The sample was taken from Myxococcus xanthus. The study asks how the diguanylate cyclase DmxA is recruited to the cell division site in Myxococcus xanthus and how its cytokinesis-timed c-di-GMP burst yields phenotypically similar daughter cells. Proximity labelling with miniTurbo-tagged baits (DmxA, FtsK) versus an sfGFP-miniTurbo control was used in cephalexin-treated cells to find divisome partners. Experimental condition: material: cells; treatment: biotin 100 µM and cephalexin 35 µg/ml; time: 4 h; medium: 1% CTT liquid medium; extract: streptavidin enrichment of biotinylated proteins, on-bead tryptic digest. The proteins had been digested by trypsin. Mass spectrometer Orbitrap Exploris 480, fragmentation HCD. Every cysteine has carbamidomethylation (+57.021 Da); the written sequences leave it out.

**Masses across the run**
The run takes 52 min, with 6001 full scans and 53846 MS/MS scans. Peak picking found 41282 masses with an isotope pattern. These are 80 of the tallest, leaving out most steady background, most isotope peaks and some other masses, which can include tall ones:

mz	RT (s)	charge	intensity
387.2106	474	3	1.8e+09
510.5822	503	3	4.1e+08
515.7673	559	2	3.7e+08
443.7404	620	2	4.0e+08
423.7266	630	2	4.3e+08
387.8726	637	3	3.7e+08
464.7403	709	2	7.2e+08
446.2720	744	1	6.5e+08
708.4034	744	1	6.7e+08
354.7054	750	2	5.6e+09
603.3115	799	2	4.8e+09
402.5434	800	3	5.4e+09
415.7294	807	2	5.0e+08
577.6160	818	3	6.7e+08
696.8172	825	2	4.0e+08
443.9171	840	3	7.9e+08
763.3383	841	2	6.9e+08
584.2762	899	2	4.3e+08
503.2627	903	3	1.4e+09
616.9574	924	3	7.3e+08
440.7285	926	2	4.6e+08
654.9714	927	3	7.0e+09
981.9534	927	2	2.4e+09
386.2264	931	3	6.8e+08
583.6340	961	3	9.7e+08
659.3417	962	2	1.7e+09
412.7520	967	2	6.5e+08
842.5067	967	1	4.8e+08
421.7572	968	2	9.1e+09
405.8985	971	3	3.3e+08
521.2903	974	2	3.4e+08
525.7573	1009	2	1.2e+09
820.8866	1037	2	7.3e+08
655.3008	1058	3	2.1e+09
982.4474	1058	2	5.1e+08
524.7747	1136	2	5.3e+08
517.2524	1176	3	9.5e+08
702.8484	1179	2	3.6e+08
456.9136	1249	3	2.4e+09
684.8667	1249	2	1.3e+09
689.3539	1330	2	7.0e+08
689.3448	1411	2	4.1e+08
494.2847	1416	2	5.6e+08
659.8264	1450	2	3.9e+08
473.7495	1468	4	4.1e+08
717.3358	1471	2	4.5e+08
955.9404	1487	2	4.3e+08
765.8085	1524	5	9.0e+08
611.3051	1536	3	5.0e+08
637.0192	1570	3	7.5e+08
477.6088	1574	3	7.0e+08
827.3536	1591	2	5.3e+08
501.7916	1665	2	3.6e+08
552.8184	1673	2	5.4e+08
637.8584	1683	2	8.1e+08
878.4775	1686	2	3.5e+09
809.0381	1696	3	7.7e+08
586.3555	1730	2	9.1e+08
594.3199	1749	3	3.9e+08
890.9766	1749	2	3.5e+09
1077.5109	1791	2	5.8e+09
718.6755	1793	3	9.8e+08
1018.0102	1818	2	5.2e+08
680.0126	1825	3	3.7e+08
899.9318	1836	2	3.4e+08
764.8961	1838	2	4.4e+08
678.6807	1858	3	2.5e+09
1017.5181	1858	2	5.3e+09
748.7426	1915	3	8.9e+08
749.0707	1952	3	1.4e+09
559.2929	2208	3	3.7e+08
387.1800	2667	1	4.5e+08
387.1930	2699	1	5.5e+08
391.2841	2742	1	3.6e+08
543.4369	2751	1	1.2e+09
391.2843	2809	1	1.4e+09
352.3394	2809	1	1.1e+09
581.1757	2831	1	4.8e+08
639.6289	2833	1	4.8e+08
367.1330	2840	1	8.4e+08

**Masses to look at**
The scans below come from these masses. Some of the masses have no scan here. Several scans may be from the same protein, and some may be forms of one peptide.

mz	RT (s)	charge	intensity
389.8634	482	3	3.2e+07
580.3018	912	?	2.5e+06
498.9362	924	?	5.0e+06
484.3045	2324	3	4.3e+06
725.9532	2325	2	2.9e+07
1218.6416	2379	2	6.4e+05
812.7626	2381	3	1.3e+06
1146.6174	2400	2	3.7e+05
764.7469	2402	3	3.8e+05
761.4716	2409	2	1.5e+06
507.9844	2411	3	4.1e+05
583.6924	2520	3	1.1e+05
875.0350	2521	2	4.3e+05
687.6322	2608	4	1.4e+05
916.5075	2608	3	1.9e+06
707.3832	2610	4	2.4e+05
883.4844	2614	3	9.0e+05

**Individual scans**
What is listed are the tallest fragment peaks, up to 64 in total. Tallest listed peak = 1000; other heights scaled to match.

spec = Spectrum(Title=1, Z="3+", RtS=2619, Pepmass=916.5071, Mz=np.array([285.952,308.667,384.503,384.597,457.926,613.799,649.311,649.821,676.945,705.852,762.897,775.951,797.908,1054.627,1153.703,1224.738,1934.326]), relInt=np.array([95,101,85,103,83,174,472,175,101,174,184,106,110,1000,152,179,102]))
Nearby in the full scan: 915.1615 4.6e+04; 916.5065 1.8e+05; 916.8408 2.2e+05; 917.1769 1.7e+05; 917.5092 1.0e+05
Peak annotations: 1054.627 is y10; 1153.703 is y11; 1224.738 is y12; 613.799 is b12^2+; 649.311 is b13^2+; 705.852 is b14^2+; 797.908 is b16^2+
First choice: VTHYEGSGPAVQALLAVPILEASGLVR
Posterior probability: 0.60
Competing matches: none in contention
Protein: diguanylate cyclase (MXAN_3705, Q1D632), if the peptide is right

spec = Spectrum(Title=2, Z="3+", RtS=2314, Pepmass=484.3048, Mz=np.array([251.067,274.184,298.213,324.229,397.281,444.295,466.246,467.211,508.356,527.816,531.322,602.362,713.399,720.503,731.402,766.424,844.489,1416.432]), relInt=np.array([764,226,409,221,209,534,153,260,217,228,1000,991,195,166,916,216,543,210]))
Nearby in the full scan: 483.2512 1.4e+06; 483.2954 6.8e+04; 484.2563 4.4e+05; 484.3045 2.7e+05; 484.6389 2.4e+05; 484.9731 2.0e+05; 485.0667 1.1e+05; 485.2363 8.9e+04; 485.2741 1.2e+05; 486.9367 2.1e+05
Peak annotations: 274.184 is y2; 444.295 is y4; 531.322 is y5; 602.362 is y6; 731.402 is y7; 844.489 is y8; 527.816 is y10^2+; 298.213 is b3; 397.281 is b4; 720.503 is b7; 713.399 is y7-H2O; 324.229 is internal-PIL
First choice: LLAVPILEASGLVR
Posterior probability: 0.99
Competing matches: none in contention
Protein: diguanylate cyclase (MXAN_3705, Q1D632)

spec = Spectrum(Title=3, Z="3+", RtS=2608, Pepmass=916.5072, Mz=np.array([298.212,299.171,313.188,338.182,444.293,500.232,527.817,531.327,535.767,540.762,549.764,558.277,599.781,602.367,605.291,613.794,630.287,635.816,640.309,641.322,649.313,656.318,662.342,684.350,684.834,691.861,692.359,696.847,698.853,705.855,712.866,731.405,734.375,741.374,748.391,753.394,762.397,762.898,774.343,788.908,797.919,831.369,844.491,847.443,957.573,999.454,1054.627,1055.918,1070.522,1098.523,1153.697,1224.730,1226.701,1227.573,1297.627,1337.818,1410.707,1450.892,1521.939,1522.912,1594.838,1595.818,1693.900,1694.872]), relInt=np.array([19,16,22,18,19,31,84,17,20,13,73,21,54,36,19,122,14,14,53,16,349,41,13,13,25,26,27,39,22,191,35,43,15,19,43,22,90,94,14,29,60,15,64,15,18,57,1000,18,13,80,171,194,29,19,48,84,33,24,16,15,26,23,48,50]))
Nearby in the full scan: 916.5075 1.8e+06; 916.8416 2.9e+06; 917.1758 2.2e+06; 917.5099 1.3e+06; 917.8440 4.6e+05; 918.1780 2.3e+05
Relative to scan 2, the neutral mass is about 1296.61 Da heavier. Shared peaks include that scan's y4, y5, y6, y7, y8 and y10^2+. Moved by the same mass: scan 2's b3 to 1594.838 (b16 here), b4 to 1693.900 (b17 here).
Peak annotations: 444.293 is y4; 531.327 is y5; 602.367 is y6; 731.405 is y7; 844.491 is y8; 957.573 is y9; 1054.627 is y10; 527.817 is y10^2+; 1153.697 is y11; 1224.730 is y12; 1337.818 is y13; 1450.892 is y14; 1521.939 is y15; 338.182 is b3; 630.287 is b5; 774.343 is b7; 831.369 is b8; 999.454 is b10; 500.232 is b10^2+; 1098.523 is b11; 549.764 is b11^2+; 613.794 is b12^2+; 1297.627 is b13; 649.313 is b13^2+; 1410.707 is b14; 705.855 is b14^2+; 762.397 is b15^2+; 1594.838 is b16; 797.919 is b16^2+; 1693.900 is b17; 847.443 is b17^2+; 540.762 is b11-H2O^2+; 640.309 is b13-H2O^2+; 696.847 is b14-H2O^2+; 753.394 is b15-H2O^2+; 788.908 is b16-H2O^2+; 1070.522 is a11; 298.212 is internal-ALL; 299.171 is internal-AVQ; 313.188 is internal-QAL; 762.898 is b15^2+ M+1
First choice: VTHYEGSGPAVQALLAVPILEASGLVR
Posterior probability: 0.99
Competing matches: none in contention
Protein: diguanylate cyclase (MXAN_3705, Q1D632)

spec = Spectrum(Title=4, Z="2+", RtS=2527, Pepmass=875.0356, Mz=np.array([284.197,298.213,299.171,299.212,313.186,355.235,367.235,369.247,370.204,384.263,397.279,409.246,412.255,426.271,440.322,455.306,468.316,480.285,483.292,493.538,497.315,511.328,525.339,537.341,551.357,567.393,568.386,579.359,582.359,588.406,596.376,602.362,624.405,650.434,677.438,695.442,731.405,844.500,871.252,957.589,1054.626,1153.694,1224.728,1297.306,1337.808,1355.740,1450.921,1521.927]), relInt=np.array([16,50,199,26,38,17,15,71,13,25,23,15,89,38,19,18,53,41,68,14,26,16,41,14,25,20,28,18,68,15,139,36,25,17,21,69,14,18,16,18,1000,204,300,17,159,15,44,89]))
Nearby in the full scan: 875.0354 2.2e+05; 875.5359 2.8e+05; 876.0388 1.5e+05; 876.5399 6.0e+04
Compared with scan 2, this peptide measures about 298.16 Da heavier. Shared peaks include that scan's y6 and y7. Moved by the same mass: that scan's b3 to 596.376 (b6 here), b4 to 695.442 (b7 here).
Peak annotations: 602.362 is y6; 731.405 is y7; 1054.626 is y10; 1153.694 is y11; 1224.728 is y12; 1337.808 is y13; 1521.927 is y15; 299.171 is b3; 412.255 is b4; 525.339 is b5; 596.376 is b6; 695.442 is b7; 677.438 is b7-H2O; 384.263 is a4; 284.197 is internal-LAV; 298.213 is internal-ALL; 313.186 is internal-QAL; 369.247 is internal-ALLA; 397.279 is internal-LLAV; 426.271 is internal-QALL
First choice: VQALLAVPILEASGLVR
Posterior probability: 0.99
Competing matches: none in contention
Protein: diguanylate cyclase (MXAN_3705, Q1D632)

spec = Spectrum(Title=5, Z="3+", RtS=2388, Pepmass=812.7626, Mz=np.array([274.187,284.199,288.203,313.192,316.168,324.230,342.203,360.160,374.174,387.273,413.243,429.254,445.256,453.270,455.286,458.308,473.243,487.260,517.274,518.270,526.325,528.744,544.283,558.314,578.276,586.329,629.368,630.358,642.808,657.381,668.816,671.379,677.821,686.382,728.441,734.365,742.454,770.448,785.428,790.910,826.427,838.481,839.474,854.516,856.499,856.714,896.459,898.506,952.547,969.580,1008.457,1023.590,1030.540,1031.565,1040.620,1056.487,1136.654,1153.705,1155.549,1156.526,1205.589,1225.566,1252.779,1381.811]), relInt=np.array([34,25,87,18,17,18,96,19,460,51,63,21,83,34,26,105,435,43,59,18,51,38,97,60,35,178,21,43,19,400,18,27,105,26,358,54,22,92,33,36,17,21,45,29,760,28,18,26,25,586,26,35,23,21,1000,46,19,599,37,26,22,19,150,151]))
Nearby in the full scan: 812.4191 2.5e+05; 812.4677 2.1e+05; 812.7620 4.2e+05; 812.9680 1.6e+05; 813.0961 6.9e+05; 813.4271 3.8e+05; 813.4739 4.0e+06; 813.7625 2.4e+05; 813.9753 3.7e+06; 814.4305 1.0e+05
Peak annotations: 686.382 is y7; 785.428 is y8; 969.580 is y10; 1153.705 is y12; 1056.487 is b11; 528.744 is b11^2+; 1155.549 is b12; 578.276 is b12^2+; 677.821 is b14^2+; 734.365 is b15^2+; 790.910 is b16^2+; 826.427 is b17^2+; 838.481 is y9-H2O; 668.816 is b14-H2O^2+; 284.199 is internal-LAV; 324.230 is internal-PIL; 453.270 is internal-PILE
First choice: GVTHYEGSGPAVQALLAVPILEASG
Posterior probability: 0.80
Competing matches: none in contention
Protein: diguanylate cyclase (MXAN_3705, Q1D632), if the peptide is right

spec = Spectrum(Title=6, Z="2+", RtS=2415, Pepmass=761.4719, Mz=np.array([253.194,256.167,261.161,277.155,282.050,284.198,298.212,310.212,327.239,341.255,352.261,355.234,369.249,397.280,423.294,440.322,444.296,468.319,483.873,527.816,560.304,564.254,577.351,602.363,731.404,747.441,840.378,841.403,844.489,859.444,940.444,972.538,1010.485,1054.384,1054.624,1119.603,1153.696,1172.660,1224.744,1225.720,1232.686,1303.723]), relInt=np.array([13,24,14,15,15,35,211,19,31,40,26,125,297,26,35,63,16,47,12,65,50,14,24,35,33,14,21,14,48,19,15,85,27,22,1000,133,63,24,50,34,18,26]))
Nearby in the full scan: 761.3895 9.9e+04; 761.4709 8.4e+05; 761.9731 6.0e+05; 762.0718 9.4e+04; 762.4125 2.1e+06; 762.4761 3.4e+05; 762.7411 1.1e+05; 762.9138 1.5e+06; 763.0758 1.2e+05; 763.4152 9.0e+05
Against scan 2, this peptide measures about 71.04 Da heavier. Recurring here: scan 2's y4, y6, y7, y8 and y10^2+. Moved by the same mass: that scan's b3 to 369.249 (b4 here), b4 to 468.319 (b5 here).
Peak annotations: 444.296 is y4; 602.363 is y6; 731.404 is y7; 844.489 is y8; 1054.624 is y10; 527.816 is y10^2+; 1153.696 is y11; 577.351 is y11^2+; 1224.744 is y12; 298.212 is b3; 369.249 is b4; 468.319 is b5; 341.255 is a4; 440.322 is a5; 284.198 is internal-LAV; 310.212 is internal-VPI; 397.280 is internal-LLAV; 423.294 is internal-VPIL
First choice: ALLAVPILEASGLVR
Posterior probability: 0.99
Competing matches: none in contention
Protein: diguanylate cyclase (MXAN_3705, Q1D632)

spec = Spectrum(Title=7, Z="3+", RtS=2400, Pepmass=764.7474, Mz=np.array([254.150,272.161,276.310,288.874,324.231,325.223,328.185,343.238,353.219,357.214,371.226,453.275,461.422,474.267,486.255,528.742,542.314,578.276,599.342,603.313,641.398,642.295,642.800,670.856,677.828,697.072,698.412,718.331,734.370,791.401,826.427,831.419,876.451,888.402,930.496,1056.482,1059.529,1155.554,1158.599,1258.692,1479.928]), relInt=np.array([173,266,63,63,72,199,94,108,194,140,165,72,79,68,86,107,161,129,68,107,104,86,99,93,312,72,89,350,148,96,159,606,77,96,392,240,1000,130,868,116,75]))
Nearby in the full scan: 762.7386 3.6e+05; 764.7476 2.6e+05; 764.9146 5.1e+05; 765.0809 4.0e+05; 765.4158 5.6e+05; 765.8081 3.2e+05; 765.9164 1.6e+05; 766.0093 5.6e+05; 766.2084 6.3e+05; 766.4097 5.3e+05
Peak annotations: 542.314 is y5; 641.398 is y6; 888.402 is b9; 1056.482 is b11; 528.742 is b11^2+; 1155.554 is b12; 578.276 is b12^2+; 642.295 is b13^2+; 677.828 is b14^2+; 734.370 is b15^2+; 826.427 is b17^2+; 324.231 is internal-PIL; 453.275 is internal-PILE; 642.800 is b13^2+ M+1
First choice: GVTHYEGSGPAVQALLAVPILEA
Posterior probability: 0.90
Competing matches: none in contention
Protein: diguanylate cyclase (MXAN_3705, Q1D632)

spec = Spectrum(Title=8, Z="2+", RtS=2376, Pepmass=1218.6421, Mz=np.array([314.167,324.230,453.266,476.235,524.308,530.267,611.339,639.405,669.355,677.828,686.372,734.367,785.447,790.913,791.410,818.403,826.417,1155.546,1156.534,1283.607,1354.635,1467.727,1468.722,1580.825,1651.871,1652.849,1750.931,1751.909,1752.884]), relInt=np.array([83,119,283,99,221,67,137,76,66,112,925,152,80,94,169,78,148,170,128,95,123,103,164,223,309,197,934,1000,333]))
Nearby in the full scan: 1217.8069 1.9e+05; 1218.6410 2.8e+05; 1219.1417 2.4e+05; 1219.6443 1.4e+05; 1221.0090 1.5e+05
Compared with scan 7, this peptide measures about 144.05 Da heavier. The peaks in common include scan 7's b12, b14^2+, b15^2+ and b17^2+. Shifted by that mass: scan 7's y5 to 686.372 (y7 here), y6 to 785.447 (y8 here).
Peak annotations: 476.235 is y5; 686.372 is y7; 785.447 is y8; 1155.546 is b12; 1283.607 is b13; 1354.635 is b14; 677.828 is b14^2+; 1467.727 is b15; 734.367 is b15^2+; 1580.825 is b16; 790.913 is b16^2+; 1651.871 is b17; 826.417 is b17^2+; 1750.931 is b18; 324.230 is internal-PIL; 524.308 is internal-PILEA; 611.339 is internal-PILEAS; 791.410 is b16^2+ M+1; 1468.722 is b15 M+1
First choice: GVTHYEGSGPAVQALLAVPILEASG
Posterior probability: 0.90
Competing matches: none in contention
Protein: diguanylate cyclase (MXAN_3705, Q1D632)

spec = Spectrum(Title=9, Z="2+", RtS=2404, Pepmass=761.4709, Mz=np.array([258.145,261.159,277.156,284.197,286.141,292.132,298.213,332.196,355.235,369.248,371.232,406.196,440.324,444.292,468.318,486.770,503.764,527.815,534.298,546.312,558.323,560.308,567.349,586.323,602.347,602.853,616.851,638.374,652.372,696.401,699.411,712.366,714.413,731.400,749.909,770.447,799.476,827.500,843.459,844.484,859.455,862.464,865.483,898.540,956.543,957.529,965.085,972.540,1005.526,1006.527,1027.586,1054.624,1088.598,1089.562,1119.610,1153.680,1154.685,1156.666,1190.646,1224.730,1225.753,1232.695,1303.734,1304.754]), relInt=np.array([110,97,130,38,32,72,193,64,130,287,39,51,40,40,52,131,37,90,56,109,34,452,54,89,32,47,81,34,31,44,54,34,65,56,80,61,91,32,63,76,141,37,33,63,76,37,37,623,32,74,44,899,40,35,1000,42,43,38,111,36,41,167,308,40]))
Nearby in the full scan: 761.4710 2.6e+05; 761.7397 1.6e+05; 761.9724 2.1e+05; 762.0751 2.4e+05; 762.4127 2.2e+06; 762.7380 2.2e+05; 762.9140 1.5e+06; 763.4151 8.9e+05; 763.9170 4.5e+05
The same precursor as scan 6 and at about the same time. Shared peaks include scan 6's b5, y4, y7, y8, y10, y10^2+, y11 and y12.
Peak annotations: 444.292 is y4; 731.400 is y7; 844.484 is y8; 1054.624 is y10; 527.815 is y10^2+; 1153.680 is y11; 1224.730 is y12; 298.213 is b3; 369.248 is b4; 468.318 is b5; 440.324 is a5; 258.145 is internal-SGL; 284.197 is internal-LAV; 1154.685 is y11 M+1
First choice: ALLAVPILEASGLVR
Posterior probability: 0.80
Competing matches: none in contention
Protein: diguanylate cyclase (MXAN_3705, Q1D632), if the peptide is right

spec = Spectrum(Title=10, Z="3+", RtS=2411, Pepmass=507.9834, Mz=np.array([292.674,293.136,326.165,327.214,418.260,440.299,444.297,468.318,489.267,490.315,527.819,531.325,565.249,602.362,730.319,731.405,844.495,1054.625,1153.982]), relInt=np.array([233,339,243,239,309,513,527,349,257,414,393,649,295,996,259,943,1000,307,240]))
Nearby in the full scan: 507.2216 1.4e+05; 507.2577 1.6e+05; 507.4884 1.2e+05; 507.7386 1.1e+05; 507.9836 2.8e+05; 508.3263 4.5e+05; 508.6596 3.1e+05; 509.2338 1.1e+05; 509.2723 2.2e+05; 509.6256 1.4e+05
The same neutral mass as scan 6, at another charge and at about the same time. The peaks in common include scan 6's b5, y4, y6, y7, y8, y10 and y10^2+.
Peak annotations: 444.297 is y4; 531.325 is y5; 602.362 is y6; 731.405 is y7; 844.495 is y8; 1054.625 is y10; 527.819 is y10^2+; 468.318 is b5
First choice: ALLAVPILEASGLVR
Posterior probability: 0.90
Competing matches: none in contention
Protein: diguanylate cyclase (MXAN_3705, Q1D632)

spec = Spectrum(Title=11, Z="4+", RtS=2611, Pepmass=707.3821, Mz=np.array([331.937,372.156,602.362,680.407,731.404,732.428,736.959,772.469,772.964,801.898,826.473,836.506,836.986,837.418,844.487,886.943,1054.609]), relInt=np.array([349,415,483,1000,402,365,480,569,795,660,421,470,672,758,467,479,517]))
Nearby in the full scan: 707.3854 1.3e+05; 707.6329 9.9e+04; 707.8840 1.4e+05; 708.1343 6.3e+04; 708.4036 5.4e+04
Peak annotations: -
First choice: none found

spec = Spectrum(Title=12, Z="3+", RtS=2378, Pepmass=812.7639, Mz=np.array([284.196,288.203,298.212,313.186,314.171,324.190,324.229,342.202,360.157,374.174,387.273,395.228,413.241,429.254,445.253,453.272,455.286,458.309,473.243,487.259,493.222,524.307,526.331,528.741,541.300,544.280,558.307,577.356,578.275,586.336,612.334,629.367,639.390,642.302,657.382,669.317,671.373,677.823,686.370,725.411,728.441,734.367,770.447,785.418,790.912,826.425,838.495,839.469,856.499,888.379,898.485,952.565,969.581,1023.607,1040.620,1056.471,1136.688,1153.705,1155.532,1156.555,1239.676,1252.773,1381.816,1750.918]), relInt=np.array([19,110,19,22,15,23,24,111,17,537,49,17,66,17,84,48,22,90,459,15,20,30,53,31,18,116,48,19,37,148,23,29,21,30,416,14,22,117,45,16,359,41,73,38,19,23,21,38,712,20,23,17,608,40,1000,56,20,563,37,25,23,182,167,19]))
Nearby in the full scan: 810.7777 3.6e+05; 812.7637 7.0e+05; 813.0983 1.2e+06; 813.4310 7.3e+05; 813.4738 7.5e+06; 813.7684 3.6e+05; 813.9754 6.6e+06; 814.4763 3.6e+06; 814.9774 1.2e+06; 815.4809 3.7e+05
The same neutral mass as scan 8, in a different charge state and at about the same time. Recurring here: that scan's b12, b14^2+, b15^2+, b16^2+, b17^2+, b18 and y7.
Peak annotations: 686.370 is y7; 1153.705 is y12; 888.379 is b9; 493.222 is b10^2+; 1056.471 is b11; 528.741 is b11^2+; 1155.532 is b12; 578.275 is b12^2+; 642.302 is b13^2+; 677.823 is b14^2+; 734.367 is b15^2+; 790.912 is b16^2+; 826.425 is b17^2+; 1750.918 is b18; 669.317 is b14-NH3^2+; 284.196 is internal-LAV; 298.212 is internal-ALL; 313.186 is internal-QAL; 314.171 is internal-LEA; 324.229 is internal-PIL; 453.272 is internal-PILE; 524.307 is internal-PILEA
First choice: GVTHYEGSGPAVQALLAVPILEASG
Posterior probability: 0.90
Competing matches: none in contention
Protein: diguanylate cyclase (MXAN_3705, Q1D632)

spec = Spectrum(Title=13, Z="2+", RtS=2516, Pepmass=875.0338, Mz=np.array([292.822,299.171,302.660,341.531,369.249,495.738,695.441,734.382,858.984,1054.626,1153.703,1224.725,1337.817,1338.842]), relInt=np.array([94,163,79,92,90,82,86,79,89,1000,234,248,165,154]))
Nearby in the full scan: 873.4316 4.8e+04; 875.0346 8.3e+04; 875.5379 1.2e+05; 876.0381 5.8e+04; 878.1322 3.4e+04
Same precursor as scan 4 and at about the same time. Recurring here: that scan's b3, b7, y10, y11, y12 and y13.
Peak annotations: 1054.626 is y10; 1153.703 is y11; 1224.725 is y12; 1337.817 is y13; 299.171 is b3; 695.441 is b7; 369.249 is internal-ALLA
First choice: VQALLAVPILEASGLVR
Posterior probability: 0.90
Competing matches: none in contention
Protein: diguanylate cyclase (MXAN_3705, Q1D632)

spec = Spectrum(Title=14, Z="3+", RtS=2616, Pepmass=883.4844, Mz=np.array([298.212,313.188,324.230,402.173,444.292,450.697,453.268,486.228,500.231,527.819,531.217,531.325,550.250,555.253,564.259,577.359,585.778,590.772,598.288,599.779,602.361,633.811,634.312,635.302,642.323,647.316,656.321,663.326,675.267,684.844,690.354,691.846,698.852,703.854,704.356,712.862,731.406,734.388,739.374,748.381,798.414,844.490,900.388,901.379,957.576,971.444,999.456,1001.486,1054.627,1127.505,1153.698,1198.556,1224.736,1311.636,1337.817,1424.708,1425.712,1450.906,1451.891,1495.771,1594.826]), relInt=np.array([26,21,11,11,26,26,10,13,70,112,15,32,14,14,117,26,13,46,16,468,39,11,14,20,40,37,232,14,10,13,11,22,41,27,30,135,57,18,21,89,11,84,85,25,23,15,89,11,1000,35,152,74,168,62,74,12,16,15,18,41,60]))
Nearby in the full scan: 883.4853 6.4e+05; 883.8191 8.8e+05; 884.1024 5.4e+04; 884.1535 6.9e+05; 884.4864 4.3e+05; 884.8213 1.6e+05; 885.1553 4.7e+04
Against scan 3, this peptide measures about 99.07 Da lighter. Shared peaks include that scan's y8, y9, y10, y10^2+, y11, y12, y13 and y14. Shifted by that mass, divided by the ion's charge: scan 3's b5 to 531.217 (b4 here), b7 to 675.267 (b6 here), b10 to 900.388 (b9 here), b10^2+ to 450.697 (b9^2+ here), b11 to 999.456 (b10 here).
Peak annotations: 444.292 is y4; 531.325 is y5; 602.361 is y6; 731.406 is y7; 844.490 is y8; 957.576 is y9; 1054.627 is y10; 527.819 is y10^2+; 1153.698 is y11; 1224.736 is y12; 1337.817 is y13; 1450.906 is y14; 402.173 is b3; 531.217 is b4; 675.267 is b6; 900.388 is b9; 450.697 is b9^2+; 999.456 is b10; 500.231 is b10^2+; 1127.505 is b11; 564.259 is b11^2+; 1198.556 is b12; 599.779 is b12^2+; 1311.636 is b13; 656.321 is b13^2+; 1424.708 is b14; 712.862 is b14^2+; 1495.771 is b15; 748.381 is b15^2+; 1594.826 is b16; 555.253 is b11-H2O^2+; 590.772 is b12-H2O^2+; 647.316 is b13-H2O^2+; 703.854 is b14-H2O^2+; 704.356 is b14-NH3^2+; 739.374 is b15-H2O^2+; 298.212 is internal-ALL; 313.188 is internal-QAL; 324.230 is internal-PIL; 453.268 is internal-PILE; 1425.712 is b14 M+1
First choice: THYEGSGPAVQALLAVPILEASGLVR
Posterior probability: 0.99
Competing matches: none in contention
Protein: diguanylate cyclase (MXAN_3705, Q1D632)

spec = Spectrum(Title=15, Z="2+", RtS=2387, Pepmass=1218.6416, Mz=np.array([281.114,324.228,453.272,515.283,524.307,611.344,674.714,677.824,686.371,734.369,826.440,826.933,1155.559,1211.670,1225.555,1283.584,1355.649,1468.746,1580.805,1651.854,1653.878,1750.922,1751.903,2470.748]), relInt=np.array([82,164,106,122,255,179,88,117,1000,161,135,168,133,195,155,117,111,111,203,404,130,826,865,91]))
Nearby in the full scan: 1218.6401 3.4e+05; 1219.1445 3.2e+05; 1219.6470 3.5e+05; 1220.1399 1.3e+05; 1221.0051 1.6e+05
Same precursor as scan 8 and at about the same time. The peaks in common include that scan's b12, b13, b14^2+, b15^2+, b16, b17, b18 and y7.
Peak annotations: 686.371 is y7; 1155.559 is b12; 1283.584 is b13; 677.824 is b14^2+; 734.369 is b15^2+; 1580.805 is b16; 1651.854 is b17; 826.440 is b17^2+; 1750.922 is b18; 324.228 is internal-PIL; 453.272 is internal-PILE; 524.307 is internal-PILEA; 611.344 is internal-PILEAS
First choice: GVTHYEGSGPAVQALLAVPILEASG
Posterior probability: 0.90
Competing matches: none in contention
Protein: diguanylate cyclase (MXAN_3705, Q1D632)

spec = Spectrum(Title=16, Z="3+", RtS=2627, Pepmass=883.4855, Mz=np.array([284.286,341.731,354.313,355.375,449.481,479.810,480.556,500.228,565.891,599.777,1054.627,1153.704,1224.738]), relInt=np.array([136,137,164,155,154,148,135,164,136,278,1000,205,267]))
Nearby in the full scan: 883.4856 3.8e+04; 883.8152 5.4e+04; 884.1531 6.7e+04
The same precursor as scan 14 and at about the same time. The peaks in common include scan 14's b10^2+, b12^2+, y10, y11 and y12.
Peak annotations: 1054.627 is y10; 1153.704 is y11; 1224.738 is y12; 500.228 is b10^2+; 599.777 is b12^2+
First choice: THYEGSGPAVQALLAVPILEASGLVR
Posterior probability: 0.60
Competing matches: none in contention
Protein: diguanylate cyclase (MXAN_3705, Q1D632), if the peptide is right

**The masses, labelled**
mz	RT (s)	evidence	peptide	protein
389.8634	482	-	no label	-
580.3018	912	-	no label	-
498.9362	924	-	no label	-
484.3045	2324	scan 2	LLAVPILEASGLVR	diguanylate cyclase (Q1D632)
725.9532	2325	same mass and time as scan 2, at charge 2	LLAVPILEASGLVR	diguanylate cyclase (Q1D632)
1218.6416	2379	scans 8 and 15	GVTHYEGSGPAVQALLAVPILEASG	diguanylate cyclase (Q1D632)
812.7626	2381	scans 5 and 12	GVTHYEGSGPAVQALLAVPILEASG	diguanylate cyclase (Q1D632)
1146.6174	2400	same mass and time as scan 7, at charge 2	GVTHYEGSGPAVQALLAVPILEA	diguanylate cyclase (Q1D632)
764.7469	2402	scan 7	GVTHYEGSGPAVQALLAVPILEA	diguanylate cyclase (Q1D632)
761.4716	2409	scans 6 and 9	ALLAVPILEASGLVR	diguanylate cyclase (Q1D632)
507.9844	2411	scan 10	ALLAVPILEASGLVR	diguanylate cyclase (Q1D632)
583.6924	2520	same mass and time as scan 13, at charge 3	VQALLAVPILEASGLVR	diguanylate cyclase (Q1D632)
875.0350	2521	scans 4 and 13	VQALLAVPILEASGLVR	diguanylate cyclase (Q1D632)
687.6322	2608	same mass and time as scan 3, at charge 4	VTHYEGSGPAVQALLAVPILEASGLVR	diguanylate cyclase (Q1D632)
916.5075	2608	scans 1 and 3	VTHYEGSGPAVQALLAVPILEASGLVR	diguanylate cyclase (Q1D632)
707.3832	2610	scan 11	no label	-
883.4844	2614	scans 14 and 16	THYEGSGPAVQALLAVPILEASGLVR	diguanylate cyclase (Q1D632)

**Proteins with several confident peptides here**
- Scans 2, 3, 4, 6, 7, 8, 10, 12, 13, 14 and 15: 7 peptides of diguanylate cyclase (MXAN_3705, Q1D632). These scans cover residues 288-315 of its 710 residues. Scans 1, 5, 9 and 16 may belong here too.